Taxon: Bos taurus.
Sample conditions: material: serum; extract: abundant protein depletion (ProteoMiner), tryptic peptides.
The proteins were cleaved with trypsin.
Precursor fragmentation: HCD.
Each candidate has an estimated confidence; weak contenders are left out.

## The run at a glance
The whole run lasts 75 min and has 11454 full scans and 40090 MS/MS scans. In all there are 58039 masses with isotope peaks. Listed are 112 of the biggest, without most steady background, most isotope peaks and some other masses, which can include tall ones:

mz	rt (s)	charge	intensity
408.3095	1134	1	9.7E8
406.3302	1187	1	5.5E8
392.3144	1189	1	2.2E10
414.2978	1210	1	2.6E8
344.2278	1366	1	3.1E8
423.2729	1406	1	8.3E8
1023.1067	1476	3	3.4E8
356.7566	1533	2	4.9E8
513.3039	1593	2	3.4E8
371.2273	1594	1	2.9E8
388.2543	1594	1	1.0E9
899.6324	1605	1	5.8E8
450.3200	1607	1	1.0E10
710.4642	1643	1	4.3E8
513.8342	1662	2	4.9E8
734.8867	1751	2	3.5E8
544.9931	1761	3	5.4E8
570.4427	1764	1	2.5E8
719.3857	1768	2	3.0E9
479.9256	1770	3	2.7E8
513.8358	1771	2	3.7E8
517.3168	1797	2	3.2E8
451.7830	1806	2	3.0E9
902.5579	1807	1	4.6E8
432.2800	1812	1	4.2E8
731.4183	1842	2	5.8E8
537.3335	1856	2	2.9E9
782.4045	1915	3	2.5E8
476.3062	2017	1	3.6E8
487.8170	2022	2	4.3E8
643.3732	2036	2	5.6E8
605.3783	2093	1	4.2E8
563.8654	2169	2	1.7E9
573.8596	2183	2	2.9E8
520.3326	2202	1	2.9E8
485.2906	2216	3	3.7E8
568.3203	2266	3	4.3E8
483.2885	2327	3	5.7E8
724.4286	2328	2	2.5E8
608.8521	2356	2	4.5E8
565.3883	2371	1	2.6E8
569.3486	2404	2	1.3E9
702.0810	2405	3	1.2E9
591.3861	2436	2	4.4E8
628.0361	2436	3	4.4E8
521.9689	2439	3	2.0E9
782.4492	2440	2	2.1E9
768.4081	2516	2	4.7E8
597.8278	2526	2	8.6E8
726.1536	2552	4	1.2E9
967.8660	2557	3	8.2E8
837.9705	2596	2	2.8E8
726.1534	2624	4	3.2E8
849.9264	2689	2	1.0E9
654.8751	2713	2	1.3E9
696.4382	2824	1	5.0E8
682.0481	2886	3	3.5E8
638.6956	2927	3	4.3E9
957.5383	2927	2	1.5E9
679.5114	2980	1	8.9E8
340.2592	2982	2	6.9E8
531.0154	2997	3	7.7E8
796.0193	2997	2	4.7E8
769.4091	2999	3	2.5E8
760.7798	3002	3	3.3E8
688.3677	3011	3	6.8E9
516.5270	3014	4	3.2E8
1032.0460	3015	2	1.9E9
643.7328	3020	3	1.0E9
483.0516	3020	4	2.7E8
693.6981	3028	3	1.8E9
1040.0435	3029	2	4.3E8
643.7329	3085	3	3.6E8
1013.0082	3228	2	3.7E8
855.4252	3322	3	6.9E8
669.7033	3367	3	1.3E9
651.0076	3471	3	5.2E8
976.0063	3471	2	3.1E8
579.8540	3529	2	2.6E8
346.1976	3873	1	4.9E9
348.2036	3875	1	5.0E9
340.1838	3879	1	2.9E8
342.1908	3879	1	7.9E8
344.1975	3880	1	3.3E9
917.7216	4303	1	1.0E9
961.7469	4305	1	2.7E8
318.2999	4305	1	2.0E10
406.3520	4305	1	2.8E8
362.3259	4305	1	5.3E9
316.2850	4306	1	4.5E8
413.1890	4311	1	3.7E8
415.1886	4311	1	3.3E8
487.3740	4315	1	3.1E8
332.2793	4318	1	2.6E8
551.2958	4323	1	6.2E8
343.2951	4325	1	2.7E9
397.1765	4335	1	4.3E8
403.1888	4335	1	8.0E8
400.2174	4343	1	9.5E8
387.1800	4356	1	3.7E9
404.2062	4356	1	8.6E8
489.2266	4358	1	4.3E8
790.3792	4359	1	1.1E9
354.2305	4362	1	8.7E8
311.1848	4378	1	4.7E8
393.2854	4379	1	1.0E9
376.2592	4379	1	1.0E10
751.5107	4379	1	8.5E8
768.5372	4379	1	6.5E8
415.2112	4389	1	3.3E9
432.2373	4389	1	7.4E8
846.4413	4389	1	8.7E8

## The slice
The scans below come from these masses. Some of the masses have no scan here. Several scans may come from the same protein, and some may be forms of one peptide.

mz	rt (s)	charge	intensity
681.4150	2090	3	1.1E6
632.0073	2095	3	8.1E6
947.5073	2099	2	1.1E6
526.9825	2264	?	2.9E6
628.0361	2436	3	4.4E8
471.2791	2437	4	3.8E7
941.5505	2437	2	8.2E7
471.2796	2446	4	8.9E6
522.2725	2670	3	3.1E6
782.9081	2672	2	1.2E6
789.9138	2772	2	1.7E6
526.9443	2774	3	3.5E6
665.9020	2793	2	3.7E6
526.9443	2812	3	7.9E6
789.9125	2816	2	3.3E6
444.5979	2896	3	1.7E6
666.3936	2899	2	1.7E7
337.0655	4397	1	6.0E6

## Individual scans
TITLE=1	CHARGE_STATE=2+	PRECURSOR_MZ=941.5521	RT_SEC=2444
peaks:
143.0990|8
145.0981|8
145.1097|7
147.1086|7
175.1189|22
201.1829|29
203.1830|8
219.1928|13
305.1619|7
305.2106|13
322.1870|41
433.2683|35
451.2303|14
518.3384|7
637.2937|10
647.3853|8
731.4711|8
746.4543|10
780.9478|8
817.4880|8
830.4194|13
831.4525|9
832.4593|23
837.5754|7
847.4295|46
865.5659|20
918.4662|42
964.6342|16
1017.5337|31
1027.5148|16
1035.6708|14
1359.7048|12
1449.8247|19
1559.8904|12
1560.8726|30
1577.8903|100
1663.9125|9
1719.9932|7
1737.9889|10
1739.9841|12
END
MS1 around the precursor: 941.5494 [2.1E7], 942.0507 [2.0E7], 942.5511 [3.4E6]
Peptide: (itraq8)-QK(itraq8)VAPLGEEFR
Assignment confidence: 99%
Not ruled out: none
From: Apolipoprotein A-I (APOA1, P15497, Bos taurus)
Fragment assignments:
  175.1189 y1
  322.1870 y2
  451.2303 y3
  637.2937 y5
  847.4295 y7
  918.4662 y8
  1017.5337 y9
  1449.8247 y10
  433.2683 b1
  865.5659 b2
  964.6342 b3
  1035.6708 b4
  305.1619 y2-17
  837.5754 a2
  305.2106 cleaved tag

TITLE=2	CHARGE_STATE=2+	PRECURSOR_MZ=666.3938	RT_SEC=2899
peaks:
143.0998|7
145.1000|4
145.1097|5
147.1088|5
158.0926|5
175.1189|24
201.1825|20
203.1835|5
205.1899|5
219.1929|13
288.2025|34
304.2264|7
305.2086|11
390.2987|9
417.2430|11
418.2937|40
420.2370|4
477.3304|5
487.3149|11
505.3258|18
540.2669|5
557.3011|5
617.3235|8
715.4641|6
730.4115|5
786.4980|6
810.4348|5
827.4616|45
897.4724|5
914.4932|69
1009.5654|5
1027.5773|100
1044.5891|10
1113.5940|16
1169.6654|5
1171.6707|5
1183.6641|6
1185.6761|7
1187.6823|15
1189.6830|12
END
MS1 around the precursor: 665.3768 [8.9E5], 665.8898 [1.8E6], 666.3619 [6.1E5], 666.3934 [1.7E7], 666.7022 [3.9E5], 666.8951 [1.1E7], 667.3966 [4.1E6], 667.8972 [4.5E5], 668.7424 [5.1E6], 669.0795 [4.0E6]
Peptide: (itraq8)-LSPLAQ(deam)ELR
Assignment confidence: 99%
Not ruled out: none
From: Apolipoprotein A-I (APOA1, P15497, Bos taurus)
Fragment assignments:
  175.1189 y1
  288.2025 y2
  417.2430 y3
  617.3235 y5
  730.4115 y6
  827.4616 y7
  914.4932 y8
  418.2937 b1
  505.3258 b2
  715.4641 b4
  786.4980 b5
  1044.5891 b7
  158.0926 y1-17
  810.4348 y7-17
  897.4724 y8-17
  487.3149 b2-18
  390.2987 a1
  477.3304 a2
  540.2669 int PLAQ(deam)E

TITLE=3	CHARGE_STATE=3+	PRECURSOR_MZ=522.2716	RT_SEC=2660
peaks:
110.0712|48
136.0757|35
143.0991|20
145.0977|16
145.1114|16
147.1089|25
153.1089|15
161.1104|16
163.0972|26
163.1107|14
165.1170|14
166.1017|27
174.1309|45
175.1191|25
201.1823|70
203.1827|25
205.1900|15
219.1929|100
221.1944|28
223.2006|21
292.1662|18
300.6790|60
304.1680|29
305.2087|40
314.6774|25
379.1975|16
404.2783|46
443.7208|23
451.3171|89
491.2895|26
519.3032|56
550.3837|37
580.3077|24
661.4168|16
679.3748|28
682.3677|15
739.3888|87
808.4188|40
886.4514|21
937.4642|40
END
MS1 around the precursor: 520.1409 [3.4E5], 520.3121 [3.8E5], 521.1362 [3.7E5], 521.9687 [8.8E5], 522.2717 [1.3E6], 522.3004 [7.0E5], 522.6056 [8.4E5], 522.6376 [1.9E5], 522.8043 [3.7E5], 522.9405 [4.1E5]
Peptide: (itraq8)-WHEEVEIYR
Assignment confidence: 99%
Not ruled out: none
From: Apolipoprotein A-I (APOA1, P15497, Bos taurus)
Fragment assignments:
  175.1191 y1
  580.3077 y4
  679.3748 y5
  808.4188 y6
  937.4642 y7
  491.2895 b1
  314.6774 b2^2+
  379.1975 b3^2+
  886.4514 b4
  443.7208 b4^2+
  739.3888 b3-18
  110.0712 imm H
  136.0757 imm Y

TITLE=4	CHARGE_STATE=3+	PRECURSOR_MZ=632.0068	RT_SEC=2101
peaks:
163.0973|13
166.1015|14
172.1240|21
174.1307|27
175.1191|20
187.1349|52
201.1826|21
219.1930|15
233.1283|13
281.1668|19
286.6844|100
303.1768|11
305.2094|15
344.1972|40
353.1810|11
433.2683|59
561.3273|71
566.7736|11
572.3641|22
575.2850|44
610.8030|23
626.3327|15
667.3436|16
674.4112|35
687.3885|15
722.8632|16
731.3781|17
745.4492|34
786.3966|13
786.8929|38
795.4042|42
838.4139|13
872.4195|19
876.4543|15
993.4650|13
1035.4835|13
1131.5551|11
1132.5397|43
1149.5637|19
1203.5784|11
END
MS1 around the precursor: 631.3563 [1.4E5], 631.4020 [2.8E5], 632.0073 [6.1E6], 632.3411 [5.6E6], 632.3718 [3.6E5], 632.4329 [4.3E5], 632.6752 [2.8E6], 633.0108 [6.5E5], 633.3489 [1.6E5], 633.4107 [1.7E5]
Peptide: (itraq8)-QQLAPYSDDLRQR
Assignment confidence: 99%
Not ruled out: none
From: Apolipoprotein A-I (APOA1, P15497, Bos taurus)
Fragment assignments:
  175.1191 y1
  303.1768 y2
  572.3641 y4
  286.6844 y4^2+
  687.3885 y5
  344.1972 y5^2+
  1149.5637 y9
  575.2850 y9^2+
  610.8030 y10^2+
  667.3436 y11^2+
  731.3781 y12^2+
  433.2683 b1
  561.3273 b2
  674.4112 b3
  745.4492 b4
  872.4195 y7-17
  1035.4835 y8-17
  1131.5551 y9-18
  1132.5397 y9-17
  566.7736 y9-17^2+
  1203.5784 y10-17
  722.8632 y12-17^2+
  626.3327 prec-17^3+
  305.2094 cleaved tag

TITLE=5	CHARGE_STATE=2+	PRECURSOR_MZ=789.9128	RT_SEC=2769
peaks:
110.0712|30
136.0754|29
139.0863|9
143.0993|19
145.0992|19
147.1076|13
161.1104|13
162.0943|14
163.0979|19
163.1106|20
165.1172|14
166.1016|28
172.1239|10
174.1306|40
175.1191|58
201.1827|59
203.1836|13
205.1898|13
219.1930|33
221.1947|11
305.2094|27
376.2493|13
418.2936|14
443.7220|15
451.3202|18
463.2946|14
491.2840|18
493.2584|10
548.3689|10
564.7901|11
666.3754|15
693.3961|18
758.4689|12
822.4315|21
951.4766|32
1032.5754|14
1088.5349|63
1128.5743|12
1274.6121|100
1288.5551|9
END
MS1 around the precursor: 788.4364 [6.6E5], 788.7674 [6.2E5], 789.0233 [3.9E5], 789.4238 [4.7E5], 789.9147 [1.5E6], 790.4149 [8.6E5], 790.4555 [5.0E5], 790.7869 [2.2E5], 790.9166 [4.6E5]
Against scan 3, this peptide measures about 14.02 Da heavier. Shared peaks include that scan's b1, b4^2+ and y1. Moved by the same mass: scan 3's y5 to 693.3961, y6 to 822.4315, y7 to 951.4766.
Peptide: (itraq8)-WHEEVE(me)IYR
Assignment confidence: 90%
Not ruled out: none
From: Apolipoprotein A-I (APOA1, P15497, Bos taurus)
Fragment assignments:
  175.1191 y1
  693.3961 y5
  822.4315 y6
  951.4766 y7
  1088.5349 y8
  491.2840 b1
  443.7220 b4^2+
  493.2584 b5^2+
  1128.5743 b6
  564.7901 b6^2+
  463.2946 a1
  110.0712 imm H
  136.0754 imm Y

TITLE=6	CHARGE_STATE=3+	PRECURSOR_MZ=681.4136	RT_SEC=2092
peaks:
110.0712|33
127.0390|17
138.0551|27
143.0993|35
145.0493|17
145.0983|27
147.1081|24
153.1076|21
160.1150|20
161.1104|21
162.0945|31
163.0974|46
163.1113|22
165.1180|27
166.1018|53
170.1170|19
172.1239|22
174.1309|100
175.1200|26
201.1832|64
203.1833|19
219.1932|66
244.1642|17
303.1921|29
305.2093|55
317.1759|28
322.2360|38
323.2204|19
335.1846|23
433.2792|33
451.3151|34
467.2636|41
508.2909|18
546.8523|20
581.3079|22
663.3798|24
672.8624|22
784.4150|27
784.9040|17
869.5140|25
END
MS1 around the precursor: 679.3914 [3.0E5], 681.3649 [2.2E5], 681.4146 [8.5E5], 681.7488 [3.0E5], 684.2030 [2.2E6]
Peptide: unidentified

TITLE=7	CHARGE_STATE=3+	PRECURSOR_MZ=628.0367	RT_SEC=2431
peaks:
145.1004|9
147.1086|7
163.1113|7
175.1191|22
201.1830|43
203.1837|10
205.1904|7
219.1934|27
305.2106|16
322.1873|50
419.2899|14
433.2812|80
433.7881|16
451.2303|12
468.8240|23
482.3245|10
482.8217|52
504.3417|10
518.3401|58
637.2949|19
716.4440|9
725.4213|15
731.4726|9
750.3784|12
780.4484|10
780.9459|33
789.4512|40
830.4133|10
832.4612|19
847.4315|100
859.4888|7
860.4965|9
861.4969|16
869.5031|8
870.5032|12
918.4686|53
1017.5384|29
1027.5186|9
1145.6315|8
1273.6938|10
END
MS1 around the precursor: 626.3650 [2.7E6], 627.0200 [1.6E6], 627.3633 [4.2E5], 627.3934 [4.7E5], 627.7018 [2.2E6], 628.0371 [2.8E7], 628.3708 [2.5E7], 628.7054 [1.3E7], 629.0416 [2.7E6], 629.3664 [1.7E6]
Same neutral mass as scan 1, at another charge and at about the same time. Recurring here: that scan's y1, y2, y3, y5, y7, y8 and y9.
Peptide: (itraq8)-QK(itraq8)VAPLGEEFR
Assignment confidence: 99%
Not ruled out: none
From: Apolipoprotein A-I (APOA1, P15497, Bos taurus)
Fragment assignments:
  175.1191 y1
  322.1873 y2
  451.2303 y3
  637.2949 y5
  750.3784 y6
  847.4315 y7
  918.4686 y8
  1017.5384 y9
  725.4213 y10^2+
  482.8217 b3^2+
  518.3401 b4^2+
  716.4440 b8^2+
  305.2106 cleaved tag

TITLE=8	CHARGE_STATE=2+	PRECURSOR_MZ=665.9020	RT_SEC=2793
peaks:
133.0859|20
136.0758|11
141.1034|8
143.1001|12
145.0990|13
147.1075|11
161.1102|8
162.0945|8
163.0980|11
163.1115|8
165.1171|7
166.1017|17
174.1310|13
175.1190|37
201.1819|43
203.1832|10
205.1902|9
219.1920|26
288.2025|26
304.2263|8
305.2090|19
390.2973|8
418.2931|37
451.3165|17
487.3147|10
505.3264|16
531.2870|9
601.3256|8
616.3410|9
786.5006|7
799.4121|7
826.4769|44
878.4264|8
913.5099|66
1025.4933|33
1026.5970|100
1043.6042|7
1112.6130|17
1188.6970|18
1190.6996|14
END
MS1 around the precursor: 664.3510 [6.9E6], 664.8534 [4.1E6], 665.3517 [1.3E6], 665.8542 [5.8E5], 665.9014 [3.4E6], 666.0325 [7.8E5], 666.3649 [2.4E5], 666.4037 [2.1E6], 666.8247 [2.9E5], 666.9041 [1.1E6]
Compared with scan 2, this peptide measures about 0.98 Da lighter. The peaks in common include that scan's b1, b2, b5, y1 and y2. Moved by the same mass: scan 2's b7 to 1043.6042, y5 to 616.3410, y7 to 826.4769, y8 to 913.5099.
Peptide: (itraq8)-LSPLAQELR
Assignment confidence: 99%
Not ruled out: none
From: Apolipoprotein A-I (APOA1, P15497, Bos taurus)
Fragment assignments:
  175.1190 y1
  288.2025 y2
  616.3410 y5
  826.4769 y7
  913.5099 y8
  418.2931 b1
  505.3264 b2
  786.5006 b5
  1043.6042 b7
  487.3147 b2-18
  390.2973 a1

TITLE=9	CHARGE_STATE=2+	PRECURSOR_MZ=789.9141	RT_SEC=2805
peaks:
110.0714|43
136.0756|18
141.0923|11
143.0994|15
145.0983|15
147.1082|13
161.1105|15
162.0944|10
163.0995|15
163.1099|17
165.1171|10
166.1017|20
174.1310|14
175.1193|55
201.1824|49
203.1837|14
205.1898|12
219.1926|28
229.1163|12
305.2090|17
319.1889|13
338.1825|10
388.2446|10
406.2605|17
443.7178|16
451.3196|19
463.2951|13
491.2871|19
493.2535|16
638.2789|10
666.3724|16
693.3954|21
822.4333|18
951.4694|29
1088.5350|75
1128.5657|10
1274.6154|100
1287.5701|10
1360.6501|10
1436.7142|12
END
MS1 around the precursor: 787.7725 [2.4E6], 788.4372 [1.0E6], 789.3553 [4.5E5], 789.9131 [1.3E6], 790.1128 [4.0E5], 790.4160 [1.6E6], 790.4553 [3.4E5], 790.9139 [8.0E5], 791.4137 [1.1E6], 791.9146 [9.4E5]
Same precursor as scan 5. Shared peaks include that scan's b4^2+, b5^2+, b6, y1, y5, y6, y7 and y8.
Peptide: (itraq8)-WHEEVE(me)IYR
Assignment confidence: 90%
Not ruled out: none
From: Apolipoprotein A-I (APOA1, P15497, Bos taurus)
Fragment assignments:
  175.1193 y1
  338.1825 y2
  693.3954 y5
  822.4333 y6
  951.4694 y7
  1088.5350 y8
  491.2871 b1
  443.7178 b4^2+
  493.2535 b5^2+
  1128.5657 b6
  463.2951 a1
  229.1163 int EV
  110.0714 imm H
  136.0756 imm Y

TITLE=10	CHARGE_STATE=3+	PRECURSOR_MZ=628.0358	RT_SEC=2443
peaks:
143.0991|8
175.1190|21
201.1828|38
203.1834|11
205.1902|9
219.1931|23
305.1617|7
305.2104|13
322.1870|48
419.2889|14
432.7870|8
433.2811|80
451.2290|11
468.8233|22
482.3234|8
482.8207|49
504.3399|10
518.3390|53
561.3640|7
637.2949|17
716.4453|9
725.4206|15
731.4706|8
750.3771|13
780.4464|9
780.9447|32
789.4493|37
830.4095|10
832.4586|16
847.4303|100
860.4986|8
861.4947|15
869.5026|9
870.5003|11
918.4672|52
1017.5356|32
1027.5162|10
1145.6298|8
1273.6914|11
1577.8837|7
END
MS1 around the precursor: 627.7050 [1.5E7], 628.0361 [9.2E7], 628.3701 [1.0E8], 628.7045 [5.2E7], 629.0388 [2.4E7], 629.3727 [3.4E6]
The same precursor as scan 7 and at about the same time. Recurring here: scan 7's y2, y3, y5, y6, y7, y8, y9 and y10^2+.
Peptide: (itraq8)-QK(itraq8)VAPLGEEFR
Assignment confidence: 99%
Not ruled out: none
From: Apolipoprotein A-I (APOA1, P15497, Bos taurus)
Fragment assignments:
  175.1190 y1
  322.1870 y2
  451.2290 y3
  637.2949 y5
  750.3771 y6
  847.4303 y7
  918.4672 y8
  1017.5356 y9
  725.4206 y10^2+
  482.8207 b3^2+
  518.3390 b4^2+
  716.4453 b8^2+
  305.1617 y2-17
  830.4095 y7-17
  305.2104 cleaved tag

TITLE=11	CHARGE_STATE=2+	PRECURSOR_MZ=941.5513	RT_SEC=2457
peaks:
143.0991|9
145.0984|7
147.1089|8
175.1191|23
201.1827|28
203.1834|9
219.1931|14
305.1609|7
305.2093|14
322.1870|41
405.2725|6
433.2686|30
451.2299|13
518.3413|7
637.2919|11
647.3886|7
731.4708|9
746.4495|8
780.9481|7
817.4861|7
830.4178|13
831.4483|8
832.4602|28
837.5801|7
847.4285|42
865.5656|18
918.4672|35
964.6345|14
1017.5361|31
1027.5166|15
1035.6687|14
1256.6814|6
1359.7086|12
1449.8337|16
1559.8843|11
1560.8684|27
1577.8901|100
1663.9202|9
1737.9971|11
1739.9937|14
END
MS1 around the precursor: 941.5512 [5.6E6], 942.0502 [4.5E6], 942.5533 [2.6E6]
The same neutral mass as scan 7, in a different charge state and at about the same time. Recurring here: scan 7's y1, y2, y3, y5, y7, y8 and y9.
Peptide: (itraq8)-QK(itraq8)VAPLGEEFR
Assignment confidence: 99%
Not ruled out: none
From: Apolipoprotein A-I (APOA1, P15497, Bos taurus)
Fragment assignments:
  175.1191 y1
  322.1870 y2
  451.2299 y3
  637.2919 y5
  847.4285 y7
  918.4672 y8
  1017.5361 y9
  1449.8337 y10
  433.2686 b1
  865.5656 b2
  964.6345 b3
  1035.6687 b4
  305.1609 y2-17
  405.2725 a1
  837.5801 a2
  305.2093 cleaved tag

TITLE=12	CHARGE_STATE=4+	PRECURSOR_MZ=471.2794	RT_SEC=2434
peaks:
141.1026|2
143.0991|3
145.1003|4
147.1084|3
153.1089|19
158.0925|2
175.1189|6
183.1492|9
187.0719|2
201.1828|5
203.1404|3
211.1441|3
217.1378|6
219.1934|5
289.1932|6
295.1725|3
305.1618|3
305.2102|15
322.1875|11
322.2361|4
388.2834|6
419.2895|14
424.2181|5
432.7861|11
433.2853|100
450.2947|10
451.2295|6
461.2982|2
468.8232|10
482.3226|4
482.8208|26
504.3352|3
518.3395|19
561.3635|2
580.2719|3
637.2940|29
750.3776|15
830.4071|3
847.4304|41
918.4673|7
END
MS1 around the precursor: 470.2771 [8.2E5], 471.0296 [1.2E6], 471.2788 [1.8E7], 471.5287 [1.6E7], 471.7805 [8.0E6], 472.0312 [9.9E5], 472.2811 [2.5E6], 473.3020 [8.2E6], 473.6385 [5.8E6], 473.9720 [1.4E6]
The same neutral mass as scan 7, in a different charge state and at about the same time. Recurring here: that scan's b4^2+, y1, y2, y3, y5, y6, y7 and y8.
Peptide: (itraq8)-QK(itraq8)VAPLGEEFR
Assignment confidence: 99%
Not ruled out: none
From: Apolipoprotein A-I (APOA1, P15497, Bos taurus)
Fragment assignments:
  175.1189 y1
  322.1875 y2
  451.2295 y3
  580.2719 y4
  637.2940 y5
  750.3776 y6
  847.4304 y7
  424.2181 y7^2+
  918.4673 y8
  433.2853 b2^2+
  482.8208 b3^2+
  518.3395 b4^2+
  158.0925 y1-17
  305.1618 y2-17
  830.4071 y7-17
  183.1492 int PL-28
  187.0719 int GE
  211.1441 int PL
  305.2102 cleaved tag

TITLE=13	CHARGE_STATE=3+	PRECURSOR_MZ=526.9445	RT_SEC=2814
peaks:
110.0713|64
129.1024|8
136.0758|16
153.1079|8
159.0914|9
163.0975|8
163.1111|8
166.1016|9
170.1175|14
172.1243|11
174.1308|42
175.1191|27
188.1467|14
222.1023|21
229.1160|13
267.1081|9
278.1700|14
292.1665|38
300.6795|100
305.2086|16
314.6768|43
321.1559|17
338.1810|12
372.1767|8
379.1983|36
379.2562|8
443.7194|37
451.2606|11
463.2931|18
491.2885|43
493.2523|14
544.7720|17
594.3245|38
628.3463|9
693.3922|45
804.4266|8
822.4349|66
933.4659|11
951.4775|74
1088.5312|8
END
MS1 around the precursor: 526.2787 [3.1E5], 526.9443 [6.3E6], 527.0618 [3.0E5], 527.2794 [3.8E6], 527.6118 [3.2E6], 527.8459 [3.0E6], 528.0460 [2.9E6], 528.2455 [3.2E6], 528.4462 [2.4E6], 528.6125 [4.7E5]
Same neutral mass as scan 5, in a different charge state. Recurring here: that scan's b1, b4^2+, b5^2+, y1, y5, y6, y7 and y8.
Peptide: (itraq8)-WHEEVE(me)IYR
Assignment confidence: 90%
Not ruled out: none
From: Apolipoprotein A-I (APOA1, P15497, Bos taurus)
Fragment assignments:
  175.1191 y1
  338.1810 y2
  451.2606 y3
  594.3245 y4
  693.3922 y5
  822.4349 y6
  951.4775 y7
  1088.5312 y8
  544.7720 y8^2+
  491.2885 b1
  628.3463 b2
  314.6768 b2^2+
  379.1983 b3^2+
  443.7194 b4^2+
  493.2523 b5^2+
  321.1559 y2-17
  804.4266 y6-18
  933.4659 y7-18
  463.2931 a1
  229.1160 int EV
  267.1081 int HE
  372.1767 int EVE(me)
  110.0713 imm H
  136.0758 imm Y
  159.0914 imm W
  305.2086 cleaved tag

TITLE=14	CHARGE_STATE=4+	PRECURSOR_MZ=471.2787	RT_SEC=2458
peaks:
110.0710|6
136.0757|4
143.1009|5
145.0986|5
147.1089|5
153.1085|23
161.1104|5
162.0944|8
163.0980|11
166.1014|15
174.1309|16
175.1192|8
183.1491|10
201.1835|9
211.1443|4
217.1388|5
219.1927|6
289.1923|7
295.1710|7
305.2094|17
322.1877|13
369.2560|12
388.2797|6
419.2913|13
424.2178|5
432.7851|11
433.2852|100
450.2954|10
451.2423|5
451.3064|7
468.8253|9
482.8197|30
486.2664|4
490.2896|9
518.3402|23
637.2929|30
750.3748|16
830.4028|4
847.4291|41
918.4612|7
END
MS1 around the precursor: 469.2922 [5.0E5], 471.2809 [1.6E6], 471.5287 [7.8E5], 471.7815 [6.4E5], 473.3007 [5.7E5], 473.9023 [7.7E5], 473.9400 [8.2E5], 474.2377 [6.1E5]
The same neutral mass as scan 10, at another charge and at about the same time. Shared peaks include that scan's b3^2+, b4^2+, y1, y2, y5, y6, y7 and y8.
Peptide: (itraq8)-QK(itraq8)VAPLGEEFR
Assignment confidence: 99%
Not ruled out: none
From: Apolipoprotein A-I (APOA1, P15497, Bos taurus)
Fragment assignments:
  175.1192 y1
  322.1877 y2
  637.2929 y5
  750.3748 y6
  847.4291 y7
  424.2178 y7^2+
  918.4612 y8
  433.2852 b2^2+
  482.8197 b3^2+
  518.3402 b4^2+
  830.4028 y7-17
  183.1491 int PL-28
  211.1443 int PL
  305.2094 cleaved tag

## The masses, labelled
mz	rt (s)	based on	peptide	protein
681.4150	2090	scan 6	unassigned	-
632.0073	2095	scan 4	(itraq8)-QQLAPYSDDLRQR	APOA1
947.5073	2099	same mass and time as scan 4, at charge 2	(itraq8)-QQLAPYSDDLRQR	APOA1
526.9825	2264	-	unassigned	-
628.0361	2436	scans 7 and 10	(itraq8)-QK(itraq8)VAPLGEEFR	APOA1
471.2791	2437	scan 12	(itraq8)-QK(itraq8)VAPLGEEFR	APOA1
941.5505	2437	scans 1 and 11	(itraq8)-QK(itraq8)VAPLGEEFR	APOA1
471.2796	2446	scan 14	(itraq8)-QK(itraq8)VAPLGEEFR	APOA1
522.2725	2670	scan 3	(itraq8)-WHEEVEIYR	APOA1
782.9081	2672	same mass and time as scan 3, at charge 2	(itraq8)-WHEEVEIYR	APOA1
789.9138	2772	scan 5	(itraq8)-WHEEVE(me)IYR	APOA1
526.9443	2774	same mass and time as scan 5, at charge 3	(itraq8)-WHEEVE(me)IYR	APOA1
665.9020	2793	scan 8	(itraq8)-LSPLAQELR	APOA1
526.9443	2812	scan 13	(itraq8)-WHEEVE(me)IYR	APOA1
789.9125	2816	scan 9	(itraq8)-WHEEVE(me)IYR	APOA1
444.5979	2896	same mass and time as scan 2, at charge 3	(itraq8)-LSPLAQ(deam)ELR	APOA1
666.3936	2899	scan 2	(itraq8)-LSPLAQ(deam)ELR	APOA1
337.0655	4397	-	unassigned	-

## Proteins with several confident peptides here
- Scans 1, 2, 3, 4, 5, 7, 8, 9, 10, 11, 12, 13 and 14: 4 peptides of Apolipoprotein A-I (APOA1, P15497, Bos taurus). These scans cover residues 131-150, 164-172 and 184-196 of its 265 residues.